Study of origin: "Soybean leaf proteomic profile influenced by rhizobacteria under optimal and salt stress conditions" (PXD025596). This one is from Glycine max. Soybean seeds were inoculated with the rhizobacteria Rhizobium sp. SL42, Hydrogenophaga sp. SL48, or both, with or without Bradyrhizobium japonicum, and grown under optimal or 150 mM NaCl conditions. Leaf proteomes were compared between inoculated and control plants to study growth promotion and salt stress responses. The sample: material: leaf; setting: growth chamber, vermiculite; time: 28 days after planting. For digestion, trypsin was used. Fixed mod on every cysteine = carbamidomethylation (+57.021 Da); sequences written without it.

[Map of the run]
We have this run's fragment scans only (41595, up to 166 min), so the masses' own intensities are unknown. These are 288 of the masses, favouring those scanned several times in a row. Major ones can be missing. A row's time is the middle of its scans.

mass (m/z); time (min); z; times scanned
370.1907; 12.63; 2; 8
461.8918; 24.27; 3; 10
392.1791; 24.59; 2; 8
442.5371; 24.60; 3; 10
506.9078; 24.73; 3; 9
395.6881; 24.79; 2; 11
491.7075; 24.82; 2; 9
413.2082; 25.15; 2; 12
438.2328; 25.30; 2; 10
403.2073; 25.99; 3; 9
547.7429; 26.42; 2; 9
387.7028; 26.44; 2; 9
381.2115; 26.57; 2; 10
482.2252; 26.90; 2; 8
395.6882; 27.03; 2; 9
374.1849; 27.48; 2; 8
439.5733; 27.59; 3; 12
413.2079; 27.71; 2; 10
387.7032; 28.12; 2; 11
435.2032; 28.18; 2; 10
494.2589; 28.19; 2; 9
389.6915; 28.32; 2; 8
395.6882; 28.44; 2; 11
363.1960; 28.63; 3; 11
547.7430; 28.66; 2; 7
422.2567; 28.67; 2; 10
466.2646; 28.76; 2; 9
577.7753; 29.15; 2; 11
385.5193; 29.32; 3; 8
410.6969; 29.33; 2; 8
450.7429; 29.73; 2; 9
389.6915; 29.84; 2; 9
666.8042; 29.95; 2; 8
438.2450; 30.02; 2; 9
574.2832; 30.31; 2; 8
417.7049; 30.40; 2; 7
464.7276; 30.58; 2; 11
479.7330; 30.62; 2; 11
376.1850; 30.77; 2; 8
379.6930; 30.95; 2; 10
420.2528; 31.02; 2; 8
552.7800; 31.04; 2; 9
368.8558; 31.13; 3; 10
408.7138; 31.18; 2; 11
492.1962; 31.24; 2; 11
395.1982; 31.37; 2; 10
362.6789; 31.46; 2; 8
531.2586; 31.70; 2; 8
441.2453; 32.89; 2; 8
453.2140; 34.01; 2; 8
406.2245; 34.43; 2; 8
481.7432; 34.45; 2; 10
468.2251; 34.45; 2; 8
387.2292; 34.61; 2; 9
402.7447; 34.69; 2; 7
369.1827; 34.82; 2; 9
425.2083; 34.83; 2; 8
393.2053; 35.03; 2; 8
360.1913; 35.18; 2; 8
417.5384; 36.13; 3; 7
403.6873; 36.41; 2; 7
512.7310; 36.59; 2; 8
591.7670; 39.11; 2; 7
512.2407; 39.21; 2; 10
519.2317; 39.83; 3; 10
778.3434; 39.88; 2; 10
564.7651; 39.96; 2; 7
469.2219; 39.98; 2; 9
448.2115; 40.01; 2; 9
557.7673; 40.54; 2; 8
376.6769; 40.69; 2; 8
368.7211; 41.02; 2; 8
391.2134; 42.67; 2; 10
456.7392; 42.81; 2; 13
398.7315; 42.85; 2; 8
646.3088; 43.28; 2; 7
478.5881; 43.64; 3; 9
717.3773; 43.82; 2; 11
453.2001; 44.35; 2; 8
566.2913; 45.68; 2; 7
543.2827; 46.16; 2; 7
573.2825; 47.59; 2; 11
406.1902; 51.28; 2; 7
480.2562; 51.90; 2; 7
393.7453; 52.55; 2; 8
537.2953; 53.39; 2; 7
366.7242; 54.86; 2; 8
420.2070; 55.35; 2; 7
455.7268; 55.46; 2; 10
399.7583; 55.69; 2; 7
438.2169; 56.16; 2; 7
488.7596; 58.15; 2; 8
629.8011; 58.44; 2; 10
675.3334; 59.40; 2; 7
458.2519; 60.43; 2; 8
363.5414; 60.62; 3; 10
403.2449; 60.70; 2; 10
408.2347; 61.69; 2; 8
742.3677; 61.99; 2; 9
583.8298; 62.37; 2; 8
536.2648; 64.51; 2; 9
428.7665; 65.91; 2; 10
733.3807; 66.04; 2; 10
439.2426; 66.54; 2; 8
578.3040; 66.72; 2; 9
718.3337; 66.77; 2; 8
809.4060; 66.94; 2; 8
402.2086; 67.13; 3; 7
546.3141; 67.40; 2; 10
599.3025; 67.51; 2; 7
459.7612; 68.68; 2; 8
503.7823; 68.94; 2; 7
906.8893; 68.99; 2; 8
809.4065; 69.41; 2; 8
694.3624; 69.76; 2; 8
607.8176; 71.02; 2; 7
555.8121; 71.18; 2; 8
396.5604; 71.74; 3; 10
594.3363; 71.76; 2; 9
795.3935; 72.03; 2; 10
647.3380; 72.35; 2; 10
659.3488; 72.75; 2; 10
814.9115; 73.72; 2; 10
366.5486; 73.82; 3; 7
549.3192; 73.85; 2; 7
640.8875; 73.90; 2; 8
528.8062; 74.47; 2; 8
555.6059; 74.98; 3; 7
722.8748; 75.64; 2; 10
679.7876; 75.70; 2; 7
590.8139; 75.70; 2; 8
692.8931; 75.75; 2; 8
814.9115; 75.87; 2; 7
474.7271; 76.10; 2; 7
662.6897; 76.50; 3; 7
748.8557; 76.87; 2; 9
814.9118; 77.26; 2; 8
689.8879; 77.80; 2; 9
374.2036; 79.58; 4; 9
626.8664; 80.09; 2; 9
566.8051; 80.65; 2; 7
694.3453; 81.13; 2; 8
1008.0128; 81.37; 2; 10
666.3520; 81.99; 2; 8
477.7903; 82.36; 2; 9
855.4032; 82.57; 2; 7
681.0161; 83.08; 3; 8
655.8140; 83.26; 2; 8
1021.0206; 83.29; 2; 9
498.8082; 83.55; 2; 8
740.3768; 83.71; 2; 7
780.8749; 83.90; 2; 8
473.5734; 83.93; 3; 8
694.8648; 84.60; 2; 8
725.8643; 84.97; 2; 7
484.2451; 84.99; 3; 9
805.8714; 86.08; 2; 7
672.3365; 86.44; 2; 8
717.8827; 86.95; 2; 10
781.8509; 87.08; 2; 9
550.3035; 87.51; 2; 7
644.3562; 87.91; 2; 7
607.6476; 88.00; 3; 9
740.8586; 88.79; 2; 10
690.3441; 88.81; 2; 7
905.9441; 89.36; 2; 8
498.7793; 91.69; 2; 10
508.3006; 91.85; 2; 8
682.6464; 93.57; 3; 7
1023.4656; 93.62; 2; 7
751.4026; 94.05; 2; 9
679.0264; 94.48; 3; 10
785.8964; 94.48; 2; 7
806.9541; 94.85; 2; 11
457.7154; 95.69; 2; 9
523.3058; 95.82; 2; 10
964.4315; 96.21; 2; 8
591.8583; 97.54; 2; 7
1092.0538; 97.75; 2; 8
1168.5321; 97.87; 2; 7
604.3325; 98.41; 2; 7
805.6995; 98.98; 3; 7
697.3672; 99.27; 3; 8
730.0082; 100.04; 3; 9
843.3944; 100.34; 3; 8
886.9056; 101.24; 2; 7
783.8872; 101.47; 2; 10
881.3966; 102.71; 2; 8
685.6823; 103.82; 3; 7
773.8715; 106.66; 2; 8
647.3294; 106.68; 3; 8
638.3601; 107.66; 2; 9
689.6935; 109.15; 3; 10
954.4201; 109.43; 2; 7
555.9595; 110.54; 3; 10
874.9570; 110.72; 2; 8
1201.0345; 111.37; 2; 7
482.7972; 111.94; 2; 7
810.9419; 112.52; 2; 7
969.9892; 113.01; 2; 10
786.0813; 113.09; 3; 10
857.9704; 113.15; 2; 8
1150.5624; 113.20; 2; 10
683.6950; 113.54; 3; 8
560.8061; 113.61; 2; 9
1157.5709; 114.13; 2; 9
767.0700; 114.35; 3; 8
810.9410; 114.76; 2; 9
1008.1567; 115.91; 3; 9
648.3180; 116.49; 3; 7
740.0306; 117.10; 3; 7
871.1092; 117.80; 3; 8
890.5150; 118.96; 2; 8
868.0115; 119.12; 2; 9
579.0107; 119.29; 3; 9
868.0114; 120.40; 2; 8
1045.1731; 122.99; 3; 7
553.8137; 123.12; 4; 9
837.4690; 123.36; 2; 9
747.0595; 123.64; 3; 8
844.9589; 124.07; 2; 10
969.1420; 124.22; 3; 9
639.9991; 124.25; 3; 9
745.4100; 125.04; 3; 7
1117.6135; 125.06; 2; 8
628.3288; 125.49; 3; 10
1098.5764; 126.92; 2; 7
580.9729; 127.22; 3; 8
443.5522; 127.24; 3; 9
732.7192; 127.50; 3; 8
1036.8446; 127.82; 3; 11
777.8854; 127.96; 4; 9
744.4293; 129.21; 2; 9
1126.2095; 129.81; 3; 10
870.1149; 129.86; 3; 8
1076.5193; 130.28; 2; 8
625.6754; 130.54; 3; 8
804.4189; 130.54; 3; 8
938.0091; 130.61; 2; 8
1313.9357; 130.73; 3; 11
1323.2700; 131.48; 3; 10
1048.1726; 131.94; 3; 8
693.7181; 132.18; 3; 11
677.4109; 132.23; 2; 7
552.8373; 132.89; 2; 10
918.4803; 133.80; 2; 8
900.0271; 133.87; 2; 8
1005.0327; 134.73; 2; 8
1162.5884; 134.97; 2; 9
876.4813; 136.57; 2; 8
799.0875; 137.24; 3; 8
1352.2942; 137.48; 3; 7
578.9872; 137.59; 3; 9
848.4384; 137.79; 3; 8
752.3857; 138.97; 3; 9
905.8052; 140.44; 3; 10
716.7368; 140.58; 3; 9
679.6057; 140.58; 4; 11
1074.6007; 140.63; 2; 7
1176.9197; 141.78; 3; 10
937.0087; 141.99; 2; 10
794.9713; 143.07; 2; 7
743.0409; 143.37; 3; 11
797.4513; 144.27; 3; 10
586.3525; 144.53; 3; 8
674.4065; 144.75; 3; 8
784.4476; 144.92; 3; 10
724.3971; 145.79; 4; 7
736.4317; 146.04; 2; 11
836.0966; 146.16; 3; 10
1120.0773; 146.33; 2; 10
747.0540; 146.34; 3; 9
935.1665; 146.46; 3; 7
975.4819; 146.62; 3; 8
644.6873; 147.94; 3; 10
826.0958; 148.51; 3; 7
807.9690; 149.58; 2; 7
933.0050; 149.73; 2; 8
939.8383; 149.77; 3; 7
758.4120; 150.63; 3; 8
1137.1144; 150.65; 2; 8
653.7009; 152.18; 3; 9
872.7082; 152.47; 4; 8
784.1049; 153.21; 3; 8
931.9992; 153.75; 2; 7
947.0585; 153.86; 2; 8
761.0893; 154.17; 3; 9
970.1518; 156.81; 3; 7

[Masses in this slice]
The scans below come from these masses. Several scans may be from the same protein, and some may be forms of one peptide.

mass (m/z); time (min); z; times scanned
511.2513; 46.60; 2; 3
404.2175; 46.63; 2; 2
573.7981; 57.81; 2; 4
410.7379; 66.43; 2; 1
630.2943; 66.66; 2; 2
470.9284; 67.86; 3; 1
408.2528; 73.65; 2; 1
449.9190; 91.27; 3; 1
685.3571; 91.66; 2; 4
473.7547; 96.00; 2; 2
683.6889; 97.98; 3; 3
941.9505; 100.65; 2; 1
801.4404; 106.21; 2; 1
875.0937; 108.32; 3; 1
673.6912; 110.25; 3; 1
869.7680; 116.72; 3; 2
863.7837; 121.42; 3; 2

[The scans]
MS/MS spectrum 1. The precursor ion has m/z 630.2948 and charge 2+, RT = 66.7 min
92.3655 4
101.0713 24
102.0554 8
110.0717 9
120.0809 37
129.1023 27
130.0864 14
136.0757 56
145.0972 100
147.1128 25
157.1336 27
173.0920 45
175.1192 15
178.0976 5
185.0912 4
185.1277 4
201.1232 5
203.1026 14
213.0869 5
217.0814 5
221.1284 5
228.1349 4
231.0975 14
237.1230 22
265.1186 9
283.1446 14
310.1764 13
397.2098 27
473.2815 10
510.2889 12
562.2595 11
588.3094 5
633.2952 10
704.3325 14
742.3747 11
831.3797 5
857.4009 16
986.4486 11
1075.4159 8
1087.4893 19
Top hit: TATEDTMLSYK 99%
Annotated peaks:
92.3655 4 unknown
101.0713 24 unknown
102.0554 8 immonium E
110.0717 9 unknown
120.0809 37 unknown
129.1023 27 y1-H2O
130.0864 14 y1-NH3
136.0757 56 immonium Y
145.0972 100 a2
147.1128 25 y1
157.1336 27 unknown
173.0920 45 b2
175.1192 15 unknown
178.0976 5 unknown
185.0912 4 unknown
185.1277 4 unknown
201.1232 5 int(LS)
203.1026 14 int(TE-CO)
213.0869 5 int(TE-H2O)
217.0814 5 int(DT)
221.1284 5 unknown
228.1349 4 unknown
231.0975 14 int(TE)
237.1230 22 unknown
265.1186 9 unknown
283.1446 14 unknown
310.1764 13 y2
397.2098 27 y3
473.2815 10 unknown
510.2889 12 y4
562.2595 11 unknown
588.3094 5 unknown
633.2952 10 unknown
704.3325 14 unknown
742.3747 11 y6
831.3797 5 unknown
857.4009 16 y7
986.4486 11 y8
1075.4159 8 unknown
1087.4893 19 y9

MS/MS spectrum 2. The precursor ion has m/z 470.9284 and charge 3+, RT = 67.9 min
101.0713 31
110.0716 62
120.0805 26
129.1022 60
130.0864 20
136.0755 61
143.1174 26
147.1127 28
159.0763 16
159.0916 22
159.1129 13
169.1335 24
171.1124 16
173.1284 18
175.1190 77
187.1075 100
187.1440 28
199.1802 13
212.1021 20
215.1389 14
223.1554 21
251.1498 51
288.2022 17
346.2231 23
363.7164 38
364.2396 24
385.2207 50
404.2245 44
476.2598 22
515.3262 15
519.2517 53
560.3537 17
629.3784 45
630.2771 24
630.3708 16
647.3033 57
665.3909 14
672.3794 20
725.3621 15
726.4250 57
Top hit: HLLLTSVQDTQR 99%
Annotated peaks:
101.0713 31 immonium Q
110.0716 62 immonium H
120.0805 26 unknown
129.1022 60 unknown
130.0864 20 unknown
136.0755 61 unknown
143.1174 26 unknown
147.1127 28 unknown
159.0763 16 unknown
159.0916 22 unknown
159.1129 13 unknown
169.1335 24 unknown
171.1124 16 unknown
173.1284 18 unknown
175.1190 77 y1
187.1075 100 unknown
187.1440 28 unknown
199.1802 13 unknown
212.1021 20 unknown
215.1389 14 unknown
223.1554 21 a2
251.1498 51 b2
288.2022 17 unknown
346.2231 23 b3-H2O
363.7164 38 unknown
364.2396 24 unknown
385.2207 50 unknown
404.2245 44 y3
476.2598 22 unknown
515.3262 15 unknown
519.2517 53 y4
560.3537 17 b5-H2O
629.3784 45 unknown
630.2771 24 y5-NH3
630.3708 16 unknown
647.3033 57 y5
665.3909 14 b6
672.3794 20 unknown
725.3621 15 unknown
726.4250 57 unknown

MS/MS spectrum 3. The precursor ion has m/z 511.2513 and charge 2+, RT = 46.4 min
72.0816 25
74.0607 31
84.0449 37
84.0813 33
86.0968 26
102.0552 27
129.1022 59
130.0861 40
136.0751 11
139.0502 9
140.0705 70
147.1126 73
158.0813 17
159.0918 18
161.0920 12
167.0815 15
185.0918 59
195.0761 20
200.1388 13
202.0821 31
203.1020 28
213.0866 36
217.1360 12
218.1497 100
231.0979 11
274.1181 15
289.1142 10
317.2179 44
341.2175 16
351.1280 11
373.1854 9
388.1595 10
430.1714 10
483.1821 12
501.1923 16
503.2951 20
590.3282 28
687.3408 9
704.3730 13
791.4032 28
Top hit: ETSNSWVAK 99%
Annotated peaks:
72.0816 25 immonium V
74.0607 31 immonium T
84.0449 37 immonium E-H2O
84.0813 33 immonium K-NH3
86.0968 26 unknown
102.0552 27 a1
129.1022 59 y1-H2O
130.0861 40 y1-NH3
136.0751 11 unknown
139.0502 9 unknown
140.0705 70 unknown
147.1126 73 y1
158.0813 17 unknown
159.0918 18 immonium W
161.0920 12 unknown
167.0815 15 unknown
185.0918 59 unknown
195.0761 20 unknown
200.1388 13 y2-H2O
202.0821 31 int(SN)
203.1020 28 a2
213.0866 36 b2-H2O
217.1360 12 unknown
218.1497 100 y2
231.0979 11 b2
274.1181 15 int(SW)
289.1142 10 int(SNS)
317.2179 44 y3
341.2175 16 unknown
351.1280 11 unknown
373.1854 9 int(SWV)
388.1595 10 int(NSW)
430.1714 10 unknown
483.1821 12 unknown
501.1923 16 b5-H2O
503.2951 20 y4
590.3282 28 y5
687.3408 9 y6-NH3
704.3730 13 y6
791.4032 28 y7

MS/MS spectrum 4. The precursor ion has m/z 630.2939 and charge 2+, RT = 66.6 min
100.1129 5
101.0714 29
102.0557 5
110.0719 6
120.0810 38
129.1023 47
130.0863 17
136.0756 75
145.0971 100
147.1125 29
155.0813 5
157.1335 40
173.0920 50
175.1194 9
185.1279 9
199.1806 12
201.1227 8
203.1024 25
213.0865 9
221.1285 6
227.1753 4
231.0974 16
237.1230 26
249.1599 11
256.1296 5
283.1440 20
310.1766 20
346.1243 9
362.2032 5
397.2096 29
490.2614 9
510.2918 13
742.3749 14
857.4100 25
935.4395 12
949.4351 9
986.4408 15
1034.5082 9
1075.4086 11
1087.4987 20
The same precursor as scan 1 and at about the same time. Shared peaks include that scan's y1, y2, y3, y4, y6, y7, y8 and y9.
Top hit: TATEDTMLSYK 99%
Annotated peaks:
100.1129 5 unknown
101.0714 29 unknown
102.0557 5 immonium E
110.0719 6 unknown
120.0810 38 unknown
129.1023 47 y1-H2O
130.0863 17 y1-NH3
136.0756 75 immonium Y
145.0971 100 a2
147.1125 29 y1
155.0813 5 b2-H2O
157.1335 40 unknown
173.0920 50 b2
175.1194 9 unknown
185.1279 9 unknown
199.1806 12 unknown
201.1227 8 int(LS)
203.1024 25 int(TE-CO)
213.0865 9 int(TE-H2O)
221.1285 6 unknown
227.1753 4 unknown
231.0974 16 int(TE)
237.1230 26 unknown
249.1599 11 unknown
256.1296 5 b3-H2O
283.1440 20 unknown
310.1766 20 y2
346.1243 9 int(TED)
362.2032 5 unknown
397.2096 29 y3
490.2614 9 unknown
510.2918 13 y4
742.3749 14 y6
857.4100 25 y7
935.4395 12 unknown
949.4351 9 unknown
986.4408 15 y8
1034.5082 9 unknown
1075.4086 11 unknown
1087.4987 20 y9

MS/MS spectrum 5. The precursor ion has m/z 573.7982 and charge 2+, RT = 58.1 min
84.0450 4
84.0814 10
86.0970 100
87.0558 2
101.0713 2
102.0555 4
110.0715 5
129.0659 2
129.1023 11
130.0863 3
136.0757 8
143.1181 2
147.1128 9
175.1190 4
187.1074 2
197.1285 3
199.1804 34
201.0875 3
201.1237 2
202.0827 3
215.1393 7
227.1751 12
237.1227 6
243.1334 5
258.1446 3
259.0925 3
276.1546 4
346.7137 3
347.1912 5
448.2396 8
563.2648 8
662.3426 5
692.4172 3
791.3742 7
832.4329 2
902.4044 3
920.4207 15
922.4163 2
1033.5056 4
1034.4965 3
Top hit: ILEEVDTAEK 99%
Annotated peaks:
84.0450 4 immonium E-H2O
84.0814 10 immonium K-NH3
86.0970 100 immonium L/I
87.0558 2 unknown
101.0713 2 unknown
102.0555 4 immonium E
110.0715 5 unknown
129.0659 2 unknown
129.1023 11 y1-H2O
130.0863 3 y1-NH3
136.0757 8 unknown
143.1181 2 unknown
147.1128 9 y1
175.1190 4 unknown
187.1074 2 unknown
197.1285 3 unknown
199.1804 34 a2
201.0875 3 int(AE)
201.1237 2 unknown
202.0827 3 unknown
215.1393 7 int(LE-CO)
227.1751 12 b2
237.1227 6 unknown
243.1334 5 int(LE)
258.1446 3 y2-H2O
259.0925 3 int(EE)
276.1546 4 y2
346.7137 3 unknown
347.1912 5 y3
448.2396 8 y4
563.2648 8 y5
662.3426 5 y6
692.4172 3 unknown
791.3742 7 y7
832.4329 2 unknown
902.4044 3 y8-H2O
920.4207 15 y8
922.4163 2 unknown
1033.5056 4 y9
1034.4965 3 unknown

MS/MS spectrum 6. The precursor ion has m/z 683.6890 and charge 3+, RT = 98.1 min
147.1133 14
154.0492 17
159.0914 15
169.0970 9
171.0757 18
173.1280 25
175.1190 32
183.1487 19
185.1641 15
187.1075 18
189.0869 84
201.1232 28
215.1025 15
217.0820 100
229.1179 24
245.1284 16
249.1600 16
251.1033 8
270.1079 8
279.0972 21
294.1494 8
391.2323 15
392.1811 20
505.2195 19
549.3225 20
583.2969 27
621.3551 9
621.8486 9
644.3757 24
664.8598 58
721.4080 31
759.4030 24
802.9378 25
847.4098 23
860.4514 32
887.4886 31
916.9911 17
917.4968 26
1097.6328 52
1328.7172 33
Top hit: SELDYLSGSPIKDEVIQR 99%
Annotated peaks:
147.1133 14 unknown
154.0492 17 unknown
159.0914 15 unknown
169.0970 9 unknown
171.0757 18 unknown
173.1280 25 int(LS-CO)
175.1190 32 y1
183.1487 19 unknown
185.1641 15 unknown
187.1075 18 unknown
189.0869 84 a2
201.1232 28 int(LS)
215.1025 15 unknown
217.0820 100 b2
229.1179 24 int(LD)
245.1284 16 unknown
249.1600 16 unknown
251.1033 8 int(DY-CO)
270.1079 8 unknown
279.0972 21 int(DY)
294.1494 8 unknown
391.2323 15 unknown
392.1811 20 int(LDY)
505.2195 19 unknown
549.3225 20 y9^2
583.2969 27 unknown
621.3551 9 y11^2
621.8486 9 unknown
644.3757 24 y5
664.8598 58 y12^2
721.4080 31 y13^2
759.4030 24 y6
802.9378 25 y14^2
847.4098 23 unknown
860.4514 32 y15^2
887.4886 31 y7
916.9911 17 y16^2
917.4968 26 y16^2+i
1097.6328 52 y9
1328.7172 33 y12

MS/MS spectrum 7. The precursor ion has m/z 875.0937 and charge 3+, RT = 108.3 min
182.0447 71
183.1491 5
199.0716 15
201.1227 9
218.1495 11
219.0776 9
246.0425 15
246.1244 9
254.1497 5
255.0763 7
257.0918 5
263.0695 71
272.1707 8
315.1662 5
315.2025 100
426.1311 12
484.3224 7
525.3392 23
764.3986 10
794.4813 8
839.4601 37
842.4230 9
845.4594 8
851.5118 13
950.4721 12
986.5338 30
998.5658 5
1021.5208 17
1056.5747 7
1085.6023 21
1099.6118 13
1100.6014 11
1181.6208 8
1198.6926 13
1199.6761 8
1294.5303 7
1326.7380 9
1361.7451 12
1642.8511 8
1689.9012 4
Top hit: DM[Oxidation]YSALNAVSGHYISFGPTAPIPAK 90%
Annotated peaks:
182.0447 71 unknown
183.1491 5 unknown
199.0716 15 b2-CH4SO
201.1227 9 y2-NH3
218.1495 11 y2
219.0776 9 unknown
246.0425 15 unknown
246.1244 9 unknown
254.1497 5 unknown
255.0763 7 unknown
257.0918 5 unknown
263.0695 71 b2
272.1707 8 unknown
315.1662 5 int(AVSG)
315.2025 100 y3
426.1311 12 b3
484.3224 7 unknown
525.3392 23 y5
764.3986 10 unknown
794.4813 8 y8
839.4601 37 unknown
842.4230 9 unknown
845.4594 8 unknown
851.5118 13 y9
950.4721 12 unknown
986.5338 30 unknown
998.5658 5 y10
1021.5208 17 unknown
1056.5747 7 unknown
1085.6023 21 y11
1099.6118 13 unknown
1100.6014 11 unknown
1181.6208 8 unknown
1198.6926 13 y12
1199.6761 8 unknown
1294.5303 7 unknown
1326.7380 9 unknown
1361.7451 12 y13
1642.8511 8 y16
1689.9012 4 unknown

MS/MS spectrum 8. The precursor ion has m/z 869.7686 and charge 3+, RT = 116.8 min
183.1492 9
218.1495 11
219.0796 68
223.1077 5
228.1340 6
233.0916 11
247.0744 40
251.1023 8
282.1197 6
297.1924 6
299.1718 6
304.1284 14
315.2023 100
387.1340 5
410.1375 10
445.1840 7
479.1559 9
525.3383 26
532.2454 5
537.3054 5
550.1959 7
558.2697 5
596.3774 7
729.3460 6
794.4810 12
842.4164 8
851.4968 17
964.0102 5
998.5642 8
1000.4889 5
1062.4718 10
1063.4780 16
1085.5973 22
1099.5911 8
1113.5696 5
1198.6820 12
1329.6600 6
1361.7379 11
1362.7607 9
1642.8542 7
Against scan 7, this peptide measures about 15.98 Da lighter. The peaks in common include scan 7's y5, y8, y9, y10, y11, y12, y13 and y16.
Top hit: DMYSALNAVSGHYISFGPTAPIPAK 99%
Annotated peaks:
183.1492 9 unknown
218.1495 11 y2
219.0796 68 a2
223.1077 5 int(YS-CO)
228.1340 6 int(LN)
233.0916 11 int(YS-H2O)
247.0744 40 b2
251.1023 8 int(YS)
282.1197 6 int(SGH)
297.1924 6 y3-H2O
299.1718 6 int(ALN)
304.1284 14 unknown
315.2023 100 y3
387.1340 5 unknown
410.1375 10 b3
445.1840 7 int(SGHY)
479.1559 9 b4-H2O
525.3383 26 y5
532.2454 5 unknown
537.3054 5 unknown
550.1959 7 b5-H2O
558.2697 5 unknown
596.3774 7 y6
729.3460 6 unknown
794.4810 12 y8
842.4164 8 unknown
851.4968 17 y9
964.0102 5 y19^2
998.5642 8 y10
1000.4889 5 unknown
1062.4718 10 unknown
1063.4780 16 unknown
1085.5973 22 y11
1099.5911 8 y22^2
1113.5696 5 unknown
1198.6820 12 y12
1329.6600 6 unknown
1361.7379 11 y13
1362.7607 9 unknown
1642.8542 7 y16

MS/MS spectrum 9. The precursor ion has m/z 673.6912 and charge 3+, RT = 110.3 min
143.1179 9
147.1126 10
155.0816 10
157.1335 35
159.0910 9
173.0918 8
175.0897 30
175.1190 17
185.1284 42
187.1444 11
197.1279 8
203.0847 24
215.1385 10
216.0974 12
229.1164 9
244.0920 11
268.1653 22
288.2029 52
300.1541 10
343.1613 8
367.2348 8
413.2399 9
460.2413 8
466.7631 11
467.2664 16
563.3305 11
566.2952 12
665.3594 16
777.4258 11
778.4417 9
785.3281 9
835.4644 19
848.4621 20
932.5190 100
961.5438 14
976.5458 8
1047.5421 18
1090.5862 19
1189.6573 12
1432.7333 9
Top hit: AMLTAVDGAVELAVDRPYK 99%
Annotated peaks:
143.1179 9 unknown
147.1126 10 y1
155.0816 10 unknown
157.1335 35 unknown
159.0910 9 unknown
173.0918 8 unknown
175.0897 30 a2
175.1190 17 unknown
185.1284 42 unknown
187.1444 11 unknown
197.1279 8 unknown
203.0847 24 b2
215.1385 10 unknown
216.0974 12 unknown
229.1164 9 unknown
244.0920 11 int(DGA)
268.1653 22 unknown
288.2029 52 unknown
300.1541 10 int(AVE)
343.1613 8 int(AVDG)
367.2348 8 unknown
413.2399 9 int(AVEL)
460.2413 8 unknown
466.7631 11 unknown
467.2664 16 unknown
563.3305 11 y4
566.2952 12 unknown
665.3594 16 unknown
777.4258 11 y6
778.4417 9 unknown
785.3281 9 unknown
835.4644 19 unknown
848.4621 20 y7
932.5190 100 unknown
961.5438 14 y8
976.5458 8 unknown
1047.5421 18 unknown
1090.5862 19 y9
1189.6573 12 y10
1432.7333 9 y13

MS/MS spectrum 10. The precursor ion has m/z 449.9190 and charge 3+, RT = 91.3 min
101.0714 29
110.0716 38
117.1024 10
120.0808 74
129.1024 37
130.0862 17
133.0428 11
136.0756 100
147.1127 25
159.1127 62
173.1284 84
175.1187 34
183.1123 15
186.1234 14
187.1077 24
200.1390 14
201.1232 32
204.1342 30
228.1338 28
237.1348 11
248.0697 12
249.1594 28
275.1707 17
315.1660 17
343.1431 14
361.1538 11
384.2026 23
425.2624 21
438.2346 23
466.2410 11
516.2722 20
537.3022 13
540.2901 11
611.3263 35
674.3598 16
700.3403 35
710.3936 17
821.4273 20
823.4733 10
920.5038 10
Top hit: LSVQVFHVYAGK 99%
Annotated peaks:
101.0714 29 immonium Q
110.0716 38 immonium H
117.1024 10 unknown
120.0808 74 immonium F
129.1024 37 y1-H2O
130.0862 17 y1-NH3
133.0428 11 unknown
136.0756 100 immonium Y
147.1127 25 y1
159.1127 62 unknown
173.1284 84 a2
175.1187 34 unknown
183.1123 15 b2-H2O
186.1234 14 y2-H2O
187.1077 24 y2-NH3
200.1390 14 int(VQ-CO)
201.1232 32 b2
204.1342 30 y2
228.1338 28 int(VQ)
237.1348 11 int(HV)
248.0697 12 unknown
249.1594 28 unknown
275.1707 17 y3
315.1660 17 int(SVQ)
343.1431 14 unknown
361.1538 11 unknown
384.2026 23 int(VFH)
425.2624 21 unknown
438.2346 23 y4
466.2410 11 unknown
516.2722 20 y9-NH3^2
537.3022 13 y5
540.2901 11 unknown
611.3263 35 unknown
674.3598 16 y6
700.3403 35 unknown
710.3936 17 unknown
821.4273 20 y7
823.4733 10 unknown
920.5038 10 y8

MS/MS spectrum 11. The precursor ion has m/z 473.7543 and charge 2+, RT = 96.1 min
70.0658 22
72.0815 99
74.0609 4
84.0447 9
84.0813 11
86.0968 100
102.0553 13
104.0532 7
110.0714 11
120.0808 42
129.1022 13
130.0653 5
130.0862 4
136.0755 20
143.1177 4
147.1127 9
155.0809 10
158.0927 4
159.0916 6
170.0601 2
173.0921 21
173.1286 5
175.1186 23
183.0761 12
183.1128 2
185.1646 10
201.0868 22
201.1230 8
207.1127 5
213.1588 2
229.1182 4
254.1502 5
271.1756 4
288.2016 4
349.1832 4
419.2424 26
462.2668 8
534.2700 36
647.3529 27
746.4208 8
Top hit: EAVLDMLR 99%
Annotated peaks:
70.0658 22 unknown
72.0815 99 immonium V
74.0609 4 unknown
84.0447 9 immonium E-H2O
84.0813 11 unknown
86.0968 100 immonium L/I
102.0553 13 a1
104.0532 7 immonium M
110.0714 11 unknown
120.0808 42 unknown
129.1022 13 unknown
130.0653 5 unknown
130.0862 4 unknown
136.0755 20 unknown
143.1177 4 unknown
147.1127 9 unknown
155.0809 10 unknown
158.0927 4 y1-NH3
159.0916 6 unknown
170.0601 2 unknown
173.0921 21 a2
173.1286 5 unknown
175.1186 23 y1
183.0761 12 b2-H2O
183.1128 2 unknown
185.1646 10 int(VL-CO)
201.0868 22 b2
201.1230 8 int(LD-CO)
207.1127 5 unknown
213.1588 2 int(VL)
229.1182 4 int(LD)
254.1502 5 unknown
271.1756 4 y2-NH3
288.2016 4 y2
349.1832 4 unknown
419.2424 26 y3
462.2668 8 unknown
534.2700 36 y4
647.3529 27 y5
746.4208 8 y6

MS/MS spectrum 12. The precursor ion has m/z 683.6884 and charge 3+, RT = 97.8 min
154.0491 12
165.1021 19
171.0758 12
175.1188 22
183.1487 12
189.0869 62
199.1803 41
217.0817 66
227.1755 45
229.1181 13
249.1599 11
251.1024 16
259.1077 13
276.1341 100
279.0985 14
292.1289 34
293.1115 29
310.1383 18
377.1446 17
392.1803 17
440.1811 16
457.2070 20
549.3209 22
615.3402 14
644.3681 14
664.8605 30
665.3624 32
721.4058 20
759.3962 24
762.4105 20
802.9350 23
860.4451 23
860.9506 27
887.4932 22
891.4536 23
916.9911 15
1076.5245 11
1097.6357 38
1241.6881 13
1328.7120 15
The same precursor as scan 6 and at about the same time. The peaks in common include scan 6's y9, y9^2, y12, y12^2, y13^2, y14^2, y15^2 and y16^2.
Top hit: SELDYLSGSPIKDEVIQR 99%
Annotated peaks:
154.0491 12 unknown
165.1021 19 unknown
171.0758 12 unknown
175.1188 22 y1
183.1487 12 unknown
189.0869 62 a2
199.1803 41 unknown
217.0817 66 b2
227.1755 45 unknown
229.1181 13 int(LD)
249.1599 11 unknown
251.1024 16 int(DY-CO)
259.1077 13 unknown
276.1341 100 unknown
279.0985 14 int(DY)
292.1289 34 unknown
293.1115 29 unknown
310.1383 18 unknown
377.1446 17 unknown
392.1803 17 int(LDY)
440.1811 16 unknown
457.2070 20 unknown
549.3209 22 y9^2
615.3402 14 unknown
644.3681 14 y5
664.8605 30 y12^2
665.3624 32 y12^2+i
721.4058 20 y13^2
759.3962 24 y6
762.4105 20 unknown
802.9350 23 y14^2
860.4451 23 y15^2
860.9506 27 y15^2+i
887.4932 22 y7
891.4536 23 unknown
916.9911 15 y16^2
1076.5245 11 unknown
1097.6357 38 y9
1241.6881 13 y11
1328.7120 15 y12

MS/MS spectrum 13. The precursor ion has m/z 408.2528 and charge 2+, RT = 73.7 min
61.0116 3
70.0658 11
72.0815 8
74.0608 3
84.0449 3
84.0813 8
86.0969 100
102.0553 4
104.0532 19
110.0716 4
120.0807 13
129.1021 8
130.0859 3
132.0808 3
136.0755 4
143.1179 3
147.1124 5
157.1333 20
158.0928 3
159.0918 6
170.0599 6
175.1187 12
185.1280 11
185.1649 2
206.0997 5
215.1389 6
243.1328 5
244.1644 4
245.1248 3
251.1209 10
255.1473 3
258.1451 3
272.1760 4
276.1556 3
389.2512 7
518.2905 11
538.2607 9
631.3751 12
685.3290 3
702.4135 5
Top hit: LALETLR 99%
Annotated peaks:
61.0116 3 unknown
70.0658 11 unknown
72.0815 8 unknown
74.0608 3 immonium T
84.0449 3 immonium E-H2O
84.0813 8 unknown
86.0969 100 immonium L/I
102.0553 4 immonium E
104.0532 19 unknown
110.0716 4 unknown
120.0807 13 unknown
129.1021 8 unknown
130.0859 3 unknown
132.0808 3 unknown
136.0755 4 unknown
143.1179 3 unknown
147.1124 5 unknown
157.1333 20 a2
158.0928 3 y1-NH3
159.0918 6 unknown
170.0599 6 unknown
175.1187 12 y1
185.1280 11 b2
185.1649 2 unknown
206.0997 5 unknown
215.1389 6 int(TL)
243.1328 5 int(LE)
244.1644 4 unknown
245.1248 3 unknown
251.1209 10 unknown
255.1473 3 unknown
258.1451 3 unknown
272.1760 4 unknown
276.1556 3 unknown
389.2512 7 y3
518.2905 11 y4
538.2607 9 unknown
631.3751 12 y5
685.3290 3 unknown
702.4135 5 y6

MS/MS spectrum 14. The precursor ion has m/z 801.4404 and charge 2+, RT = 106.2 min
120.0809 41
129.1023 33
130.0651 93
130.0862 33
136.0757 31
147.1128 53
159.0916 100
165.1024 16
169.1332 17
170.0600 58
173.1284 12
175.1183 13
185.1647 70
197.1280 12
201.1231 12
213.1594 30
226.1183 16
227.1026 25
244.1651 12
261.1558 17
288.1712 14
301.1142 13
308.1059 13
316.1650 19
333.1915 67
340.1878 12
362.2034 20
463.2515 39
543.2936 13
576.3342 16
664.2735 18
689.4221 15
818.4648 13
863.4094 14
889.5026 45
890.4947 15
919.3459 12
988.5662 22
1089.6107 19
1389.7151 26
Top hit: VLGNETVAELLTTNK 99%
Annotated peaks:
120.0809 41 unknown
129.1023 33 y1-H2O
130.0651 93 unknown
130.0862 33 y1-NH3
136.0757 31 unknown
147.1128 53 y1
159.0916 100 unknown
165.1024 16 unknown
169.1332 17 unknown
170.0600 58 unknown
173.1284 12 unknown
175.1183 13 unknown
185.1647 70 a2
197.1280 12 unknown
201.1231 12 unknown
213.1594 30 b2
226.1183 16 unknown
227.1026 25 unknown
244.1651 12 unknown
261.1558 17 y2
288.1712 14 unknown
301.1142 13 int(GNE)
308.1059 13 unknown
316.1650 19 unknown
333.1915 67 unknown
340.1878 12 unknown
362.2034 20 y3
463.2515 39 y4
543.2936 13 unknown
576.3342 16 y5
664.2735 18 unknown
689.4221 15 y6
818.4648 13 y7
863.4094 14 unknown
889.5026 45 y8
890.4947 15 unknown
919.3459 12 unknown
988.5662 22 y9
1089.6107 19 y10
1389.7151 26 y13

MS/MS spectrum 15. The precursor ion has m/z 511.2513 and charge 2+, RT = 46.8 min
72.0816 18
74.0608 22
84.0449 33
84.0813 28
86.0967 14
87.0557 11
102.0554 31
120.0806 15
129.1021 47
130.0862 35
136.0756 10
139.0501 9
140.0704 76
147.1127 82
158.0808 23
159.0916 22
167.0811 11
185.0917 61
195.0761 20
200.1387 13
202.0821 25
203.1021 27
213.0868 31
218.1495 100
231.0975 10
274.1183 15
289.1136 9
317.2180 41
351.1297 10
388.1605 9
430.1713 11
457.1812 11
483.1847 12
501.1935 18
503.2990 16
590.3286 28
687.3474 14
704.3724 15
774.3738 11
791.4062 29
Same precursor as scan 3 and at about the same time. Recurring here: scan 3's b2, y1, y2, y3, y4, y5, y6 and y7.
Top hit: ETSNSWVAK 99%
Annotated peaks:
72.0816 18 immonium V
74.0608 22 immonium T
84.0449 33 immonium E-H2O
84.0813 28 immonium K-NH3
86.0967 14 unknown
87.0557 11 immonium N
102.0554 31 a1
120.0806 15 unknown
129.1021 47 y1-H2O
130.0862 35 y1-NH3
136.0756 10 unknown
139.0501 9 unknown
140.0704 76 unknown
147.1127 82 y1
158.0808 23 unknown
159.0916 22 immonium W
167.0811 11 unknown
185.0917 61 unknown
195.0761 20 unknown
200.1387 13 y2-H2O
202.0821 25 int(SN)
203.1021 27 a2
213.0868 31 b2-H2O
218.1495 100 y2
231.0975 10 b2
274.1183 15 int(SW)
289.1136 9 int(SNS)
317.2180 41 y3
351.1297 10 unknown
388.1605 9 int(NSW)
430.1713 11 unknown
457.1812 11 unknown
483.1847 12 unknown
501.1935 18 b5-H2O
503.2990 16 y4
590.3286 28 y5
687.3474 14 y6-NH3
704.3724 15 y6
774.3738 11 y7-NH3
791.4062 29 y7

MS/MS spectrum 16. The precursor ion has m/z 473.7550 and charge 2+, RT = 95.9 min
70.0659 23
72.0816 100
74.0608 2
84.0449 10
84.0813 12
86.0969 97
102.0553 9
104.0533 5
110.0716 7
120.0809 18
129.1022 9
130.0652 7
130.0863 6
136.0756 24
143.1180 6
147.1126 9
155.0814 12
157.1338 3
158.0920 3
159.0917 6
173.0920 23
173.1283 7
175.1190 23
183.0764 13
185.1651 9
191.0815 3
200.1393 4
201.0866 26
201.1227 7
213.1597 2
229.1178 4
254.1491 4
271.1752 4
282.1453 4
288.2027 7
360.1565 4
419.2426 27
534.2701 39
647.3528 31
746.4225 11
Same precursor as scan 11 and at about the same time. The peaks in common include that scan's b2, y1, y2, y3, y4, y5 and y6.
Top hit: EAVLDMLR 99%
Annotated peaks:
70.0659 23 unknown
72.0816 100 immonium V
74.0608 2 unknown
84.0449 10 immonium E-H2O
84.0813 12 unknown
86.0969 97 immonium L/I
102.0553 9 a1
104.0533 5 immonium M
110.0716 7 unknown
120.0809 18 unknown
129.1022 9 unknown
130.0652 7 unknown
130.0863 6 unknown
136.0756 24 unknown
143.1180 6 unknown
147.1126 9 unknown
155.0814 12 unknown
157.1338 3 unknown
158.0920 3 y1-NH3
159.0917 6 unknown
173.0920 23 a2
173.1283 7 unknown
175.1190 23 y1
183.0764 13 b2-H2O
185.1651 9 int(VL-CO)
191.0815 3 unknown
200.1393 4 unknown
201.0866 26 b2
201.1227 7 int(LD-CO)
213.1597 2 int(VL)
229.1178 4 int(LD)
254.1491 4 unknown
271.1752 4 y2-NH3
282.1453 4 b3-H2O
288.2027 7 y2
360.1565 4 int(LDM)
419.2426 27 y3
534.2701 39 y4
647.3528 31 y5
746.4225 11 y6

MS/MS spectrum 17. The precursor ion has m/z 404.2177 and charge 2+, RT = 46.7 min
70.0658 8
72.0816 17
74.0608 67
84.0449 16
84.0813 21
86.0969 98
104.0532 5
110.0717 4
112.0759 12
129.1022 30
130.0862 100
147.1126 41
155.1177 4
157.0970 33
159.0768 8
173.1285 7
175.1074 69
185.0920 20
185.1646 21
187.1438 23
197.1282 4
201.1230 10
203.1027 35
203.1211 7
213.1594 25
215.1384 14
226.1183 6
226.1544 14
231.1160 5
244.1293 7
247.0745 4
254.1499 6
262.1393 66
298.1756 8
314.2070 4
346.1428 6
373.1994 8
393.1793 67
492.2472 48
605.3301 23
Top hit: TTIVMDK 99%
Annotated peaks:
70.0658 8 unknown
72.0816 17 immonium V
74.0608 67 a1
84.0449 16 unknown
84.0813 21 immonium K-NH3
86.0969 98 immonium L/I
104.0532 5 immonium M
110.0717 4 unknown
112.0759 12 unknown
129.1022 30 y1-H2O
130.0862 100 y1-NH3
147.1126 41 y1
155.1177 4 unknown
157.0970 33 unknown
159.0768 8 unknown
173.1285 7 unknown
175.1074 69 a2
185.0920 20 b2-H2O
185.1646 21 int(IV-CO)
187.1438 23 int(TI-CO)
197.1282 4 int(TI-H2O)
201.1230 10 unknown
203.1027 35 b2
203.1211 7 int(VM-CO)
213.1594 25 int(IV)
215.1384 14 int(TI)
226.1183 6 unknown
226.1544 14 unknown
231.1160 5 int(VM)
244.1293 7 y2-H2O
247.0745 4 int(MD)
254.1499 6 unknown
262.1393 66 y2
298.1756 8 b3-H2O
314.2070 4 int(TIV)
346.1428 6 int(VMD)
373.1994 8 unknown
393.1793 67 y3
492.2472 48 y4
605.3301 23 y5

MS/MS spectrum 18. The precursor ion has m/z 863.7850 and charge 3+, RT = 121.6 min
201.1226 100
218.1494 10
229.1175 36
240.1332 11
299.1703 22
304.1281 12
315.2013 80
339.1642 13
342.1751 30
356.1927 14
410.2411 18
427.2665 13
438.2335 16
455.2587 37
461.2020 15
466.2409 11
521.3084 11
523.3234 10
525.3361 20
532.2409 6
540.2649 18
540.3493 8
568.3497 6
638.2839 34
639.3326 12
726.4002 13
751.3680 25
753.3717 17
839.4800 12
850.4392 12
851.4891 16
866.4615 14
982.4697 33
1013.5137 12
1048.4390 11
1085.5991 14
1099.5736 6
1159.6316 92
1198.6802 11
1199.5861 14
Top hit: DIYSALNAVSGHYISFGPTAPIPAK 90%
Annotated peaks:
201.1226 100 a2
218.1494 10 y2
229.1175 36 b2
240.1332 11 unknown
299.1703 22 int(ALN)
304.1281 12 unknown
315.2013 80 y3
339.1642 13 unknown
342.1751 30 unknown
356.1927 14 unknown
410.2411 18 unknown
427.2665 13 unknown
438.2335 16 unknown
455.2587 37 unknown
461.2020 15 b4-H2O
466.2409 11 unknown
521.3084 11 unknown
523.3234 10 unknown
525.3361 20 y5
532.2409 6 b5-H2O
540.2649 18 unknown
540.3493 8 unknown
568.3497 6 unknown
638.2839 34 unknown
639.3326 12 unknown
726.4002 13 unknown
751.3680 25 unknown
753.3717 17 unknown
839.4800 12 unknown
850.4392 12 unknown
851.4891 16 y9
866.4615 14 unknown
982.4697 33 unknown
1013.5137 12 unknown
1048.4390 11 unknown
1085.5991 14 y11
1099.5736 6 y22^2
1159.6316 92 unknown
1198.6802 11 y12
1199.5861 14 unknown

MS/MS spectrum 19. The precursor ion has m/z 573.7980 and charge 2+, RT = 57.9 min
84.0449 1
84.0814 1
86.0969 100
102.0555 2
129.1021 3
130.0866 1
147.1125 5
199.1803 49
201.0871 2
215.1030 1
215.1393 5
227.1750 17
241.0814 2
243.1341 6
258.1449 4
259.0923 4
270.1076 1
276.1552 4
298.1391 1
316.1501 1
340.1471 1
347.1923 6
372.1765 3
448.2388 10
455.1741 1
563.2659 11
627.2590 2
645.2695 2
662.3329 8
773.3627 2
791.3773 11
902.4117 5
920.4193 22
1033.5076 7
Same precursor as scan 5 and at about the same time. Shared peaks include scan 5's y2, y3, y4, y5, y6, y7, y8 and y9.
Top hit: ILEEVDTAEK 99%
Annotated peaks:
84.0449 1 immonium E-H2O
84.0814 1 immonium K-NH3
86.0969 100 immonium L/I
102.0555 2 immonium E
129.1021 3 y1-H2O
130.0866 1 y1-NH3
147.1125 5 y1
199.1803 49 a2
201.0871 2 int(AE)
215.1030 1 int(VD)
215.1393 5 int(LE-CO)
227.1750 17 b2
241.0814 2 int(EE-H2O)
243.1341 6 int(LE)
258.1449 4 y2-H2O
259.0923 4 int(EE)
270.1076 1 unknown
276.1552 4 y2
298.1391 1 int(VDT-H2O)
316.1501 1 int(VDT)
340.1471 1 unknown
347.1923 6 y3
372.1765 3 int(LEE)
448.2388 10 y4
455.1741 1 unknown
563.2659 11 y5
627.2590 2 unknown
645.2695 2 unknown
662.3329 8 y6
773.3627 2 y7-H2O
791.3773 11 y7
902.4117 5 y8-H2O
920.4193 22 y8
1033.5076 7 y9

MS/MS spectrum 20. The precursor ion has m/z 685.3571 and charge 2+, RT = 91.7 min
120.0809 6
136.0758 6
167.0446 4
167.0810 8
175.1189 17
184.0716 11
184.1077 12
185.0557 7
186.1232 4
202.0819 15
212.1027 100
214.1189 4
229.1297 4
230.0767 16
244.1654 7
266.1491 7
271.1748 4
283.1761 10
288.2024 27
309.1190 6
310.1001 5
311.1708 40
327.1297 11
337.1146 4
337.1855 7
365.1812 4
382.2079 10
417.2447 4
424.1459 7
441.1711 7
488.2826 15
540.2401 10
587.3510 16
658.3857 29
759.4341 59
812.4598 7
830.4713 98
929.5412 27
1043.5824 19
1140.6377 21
Top hit: NDPNVATAVAELR 99%
Annotated peaks:
120.0809 6 unknown
136.0758 6 unknown
167.0446 4 unknown
167.0810 8 unknown
175.1189 17 y1
184.0716 11 unknown
184.1077 12 int(PN-CO)
185.0557 7 unknown
186.1232 4 int(NV-CO)
202.0819 15 a2
212.1027 100 int(PN)
214.1189 4 int(NV)
229.1297 4 unknown
230.0767 16 b2
244.1654 7 unknown
266.1491 7 unknown
271.1748 4 y2-NH3
283.1761 10 unknown
288.2024 27 y2
309.1190 6 b3-H2O
310.1001 5 b3-NH3
311.1708 40 int(PNV)
327.1297 11 b3
337.1146 4 unknown
337.1855 7 unknown
365.1812 4 unknown
382.2079 10 int(PNVA)
417.2447 4 y3
424.1459 7 b4-NH3
441.1711 7 b4
488.2826 15 y4
540.2401 10 b5
587.3510 16 y5
658.3857 29 y6
759.4341 59 y7
812.4598 7 y8-H2O
830.4713 98 y8
929.5412 27 y9
1043.5824 19 y10
1140.6377 21 y11

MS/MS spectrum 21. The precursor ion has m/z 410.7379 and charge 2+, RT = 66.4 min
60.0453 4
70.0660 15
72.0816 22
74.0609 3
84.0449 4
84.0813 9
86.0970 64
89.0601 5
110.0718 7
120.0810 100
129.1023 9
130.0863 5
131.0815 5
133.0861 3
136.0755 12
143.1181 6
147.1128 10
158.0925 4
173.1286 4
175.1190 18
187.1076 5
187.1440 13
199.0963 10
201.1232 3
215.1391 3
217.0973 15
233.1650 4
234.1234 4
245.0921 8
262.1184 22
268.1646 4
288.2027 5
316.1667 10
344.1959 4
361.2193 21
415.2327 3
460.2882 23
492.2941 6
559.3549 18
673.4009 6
Top hit: FNVVSVR 99%
Annotated peaks:
60.0453 4 immonium S
70.0660 15 unknown
72.0816 22 immonium V
74.0609 3 unknown
84.0449 4 unknown
84.0813 9 unknown
86.0970 64 unknown
89.0601 5 unknown
110.0718 7 unknown
120.0810 100 immonium F
129.1023 9 unknown
130.0863 5 unknown
131.0815 5 unknown
133.0861 3 unknown
136.0755 12 unknown
143.1181 6 unknown
147.1128 10 unknown
158.0925 4 y1-NH3
173.1286 4 unknown
175.1190 18 y1
187.1076 5 int(VS)
187.1440 13 unknown
199.0963 10 unknown
201.1232 3 unknown
215.1391 3 unknown
217.0973 15 unknown
233.1650 4 unknown
234.1234 4 a2
245.0921 8 b2-NH3
262.1184 22 b2
268.1646 4 unknown
288.2027 5 unknown
316.1667 10 unknown
344.1959 4 y3-NH3
361.2193 21 y3
415.2327 3 unknown
460.2882 23 y4
492.2941 6 unknown
559.3549 18 y5
673.4009 6 y6

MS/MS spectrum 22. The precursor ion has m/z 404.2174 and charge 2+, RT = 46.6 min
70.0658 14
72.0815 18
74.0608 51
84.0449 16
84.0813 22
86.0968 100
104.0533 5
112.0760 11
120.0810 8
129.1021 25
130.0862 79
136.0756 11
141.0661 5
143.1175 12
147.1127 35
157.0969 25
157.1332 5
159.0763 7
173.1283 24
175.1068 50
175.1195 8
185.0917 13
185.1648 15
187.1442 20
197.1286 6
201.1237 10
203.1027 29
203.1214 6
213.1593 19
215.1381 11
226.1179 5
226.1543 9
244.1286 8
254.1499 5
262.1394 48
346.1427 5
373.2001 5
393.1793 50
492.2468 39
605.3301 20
The same precursor as scan 17 and at about the same time. Shared peaks include scan 17's b2, y1, y2, y3, y4 and y5.
Top hit: TTIVMDK 99%
Annotated peaks:
70.0658 14 unknown
72.0815 18 immonium V
74.0608 51 a1
84.0449 16 unknown
84.0813 22 immonium K-NH3
86.0968 100 immonium L/I
104.0533 5 immonium M
112.0760 11 unknown
120.0810 8 unknown
129.1021 25 y1-H2O
130.0862 79 y1-NH3
136.0756 11 unknown
141.0661 5 unknown
143.1175 12 unknown
147.1127 35 y1
157.0969 25 unknown
157.1332 5 unknown
159.0763 7 unknown
173.1283 24 unknown
175.1068 50 a2
175.1195 8 unknown
185.0917 13 b2-H2O
185.1648 15 int(IV-CO)
187.1442 20 int(TI-CO)
197.1286 6 int(TI-H2O)
201.1237 10 unknown
203.1027 29 b2
203.1214 6 unknown
213.1593 19 int(IV)
215.1381 11 int(TI)
226.1179 5 unknown
226.1543 9 unknown
244.1286 8 y2-H2O
254.1499 5 unknown
262.1394 48 y2
346.1427 5 int(VMD)
373.2001 5 unknown
393.1793 50 y3
492.2468 39 y4
605.3301 20 y5

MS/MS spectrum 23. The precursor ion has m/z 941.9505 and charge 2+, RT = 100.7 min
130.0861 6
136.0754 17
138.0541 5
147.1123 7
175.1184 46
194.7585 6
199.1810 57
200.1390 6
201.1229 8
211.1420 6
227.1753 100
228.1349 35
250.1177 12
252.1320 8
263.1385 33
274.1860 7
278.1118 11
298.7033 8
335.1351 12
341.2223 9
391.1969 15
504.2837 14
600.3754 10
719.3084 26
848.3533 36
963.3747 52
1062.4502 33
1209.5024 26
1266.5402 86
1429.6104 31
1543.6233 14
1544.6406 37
Top hit: LLINYGFVDENNSNDR 99%
Annotated peaks:
130.0861 6 unknown
136.0754 17 immonium Y
138.0541 5 unknown
147.1123 7 unknown
175.1184 46 y1
194.7585 6 unknown
199.1810 57 a2
200.1390 6 int(IN-CO)
201.1229 8 unknown
211.1420 6 unknown
227.1753 100 b2
228.1349 35 int(IN)
250.1177 12 int(NY-CO)
252.1320 8 unknown
263.1385 33 unknown
274.1860 7 unknown
278.1118 11 int(NY)
298.7033 8 unknown
335.1351 12 int(NYG)
341.2223 9 unknown
391.1969 15 int(INY)
504.2837 14 int(LINY)
600.3754 10 unknown
719.3084 26 y6
848.3533 36 y7
963.3747 52 y8
1062.4502 33 y9
1209.5024 26 y10
1266.5402 86 y11
1429.6104 31 y12
1543.6233 14 y13
1544.6406 37 unknown

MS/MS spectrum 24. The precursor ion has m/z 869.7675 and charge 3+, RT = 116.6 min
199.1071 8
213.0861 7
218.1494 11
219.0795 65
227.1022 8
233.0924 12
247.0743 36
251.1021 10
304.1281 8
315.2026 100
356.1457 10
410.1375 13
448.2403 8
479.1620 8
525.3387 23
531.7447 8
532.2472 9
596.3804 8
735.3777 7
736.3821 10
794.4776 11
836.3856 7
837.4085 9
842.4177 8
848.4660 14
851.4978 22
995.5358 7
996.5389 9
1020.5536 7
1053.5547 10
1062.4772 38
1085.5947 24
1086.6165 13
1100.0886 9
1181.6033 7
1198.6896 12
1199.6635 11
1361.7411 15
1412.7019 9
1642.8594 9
The same precursor as scan 8 and at about the same time. Recurring here: scan 8's y5, y6, y8, y9, y11, y12, y13 and y16.
Top hit: DMYSALNAVSGHYISFGPTAPIPAK 99%
Annotated peaks:
199.1071 8 int(PT)
213.0861 7 unknown
218.1494 11 y2
219.0795 65 a2
227.1022 8 unknown
233.0924 12 int(YS-H2O)
247.0743 36 b2
251.1021 10 int(YS)
304.1281 8 unknown
315.2026 100 y3
356.1457 10 unknown
410.1375 13 b3
448.2403 8 unknown
479.1620 8 b4-H2O
525.3387 23 y5
531.7447 8 unknown
532.2472 9 unknown
596.3804 8 y6
735.3777 7 unknown
736.3821 10 unknown
794.4776 11 y8
836.3856 7 unknown
837.4085 9 unknown
842.4177 8 unknown
848.4660 14 unknown
851.4978 22 y9
995.5358 7 unknown
996.5389 9 unknown
1020.5536 7 y20^2
1053.5547 10 unknown
1062.4772 38 unknown
1085.5947 24 y11
1086.6165 13 unknown
1100.0886 9 unknown
1181.6033 7 unknown
1198.6896 12 y12
1199.6635 11 unknown
1361.7411 15 y13
1412.7019 9 unknown
1642.8594 9 y16
Probable second peptide in the scan: LAVEAHNIFGFETIPEECVEATK [z=3] - 448.2403 -> y4 | 735.3777 -> b7 | 836.3856 -> y7 | 848.4660 -> b8 | 995.5358 -> b9 | 1062.4772 -> y9

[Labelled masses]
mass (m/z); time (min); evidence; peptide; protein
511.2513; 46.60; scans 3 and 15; ETSNSWVAK; Photosystem II repair protein PSB27-H1, chloroplastic (I1LUF0)
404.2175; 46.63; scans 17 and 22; TTIVMDK; Photosystem II repair protein PSB27-H1, chloroplastic (I1LUF0)
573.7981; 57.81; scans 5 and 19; ILEEVDTAEK; Photosystem II repair protein PSB27-H1, chloroplastic (I1LUF0)
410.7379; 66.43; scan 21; FNVVSVR; Plastid lipid-associated protein/fibrillin conserved domain-containing protein (I1KG32)
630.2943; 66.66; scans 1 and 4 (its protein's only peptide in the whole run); TATEDTMLSYK; GF14B (rests on one peptide)
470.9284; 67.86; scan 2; HLLLTSVQDTQR; Plastid lipid-associated protein/fibrillin conserved domain-containing protein (I1KG32)
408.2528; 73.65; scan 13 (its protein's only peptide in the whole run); LALETLR; Uncharacterized protein (I1M1V3) (rests on one peptide)
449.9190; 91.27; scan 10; LSVQVFHVYAGK; Rubisco LSMT substrate-binding domain-containing protein (I1K149)
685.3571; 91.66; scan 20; NDPNVATAVAELR; Photosystem II repair protein PSB27-H1, chloroplastic (I1LUF0)
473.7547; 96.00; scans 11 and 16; EAVLDMLR; Rubisco LSMT substrate-binding domain-containing protein (I1K149)
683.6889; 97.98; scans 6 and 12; SELDYLSGSPIKDEVIQR; Rubisco LSMT substrate-binding domain-containing protein (I1K149)
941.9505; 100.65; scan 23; LLINYGFVDENNSNDR; Rubisco LSMT substrate-binding domain-containing protein (I1K149)
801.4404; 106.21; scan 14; VLGNETVAELLTTNK; Rubisco LSMT substrate-binding domain-containing protein (I1K149)
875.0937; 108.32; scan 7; DM[Oxidation]YSALNAVSGHYISFGPTAPIPAK; Photosystem II repair protein PSB27-H1, chloroplastic (I1LUF0)
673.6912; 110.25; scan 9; AMLTAVDGAVELAVDRPYK; Rubisco LSMT substrate-binding domain-containing protein (I1K149)
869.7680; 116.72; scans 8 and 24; DMYSALNAVSGHYISFGPTAPIPAK; Photosystem II repair protein PSB27-H1, chloroplastic (I1LUF0)
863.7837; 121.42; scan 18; DIYSALNAVSGHYISFGPTAPIPAK; a variant or close relative of Photosystem II repair protein PSB27-H1, chloroplastic (I1LUF0)

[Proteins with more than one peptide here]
- Scans 2 and 21: 2 peptides of Plastid lipid-associated protein/fibrillin conserved domain-containing protein (LOC100808668, I1KG32). These scans cover residues 59-70 and 177-183 of its 276 residues.
- Scans 3, 5, 7, 8, 15, 17, 18, 19, 20, 22 and 24: 6 peptides of Photosystem II repair protein PSB27-H1, chloroplastic (LOC100777979, I1LUF0) or of its close relatives.
- Scans 6, 9, 10, 11, 12, 14, 16 and 23: 6 peptides of Rubisco LSMT substrate-binding domain-containing protein (LOC100797268, I1K149). These scans cover residues 129-143, 193-210, 290-308, 325-340, 367-378 and 381-388 of its 503 residues.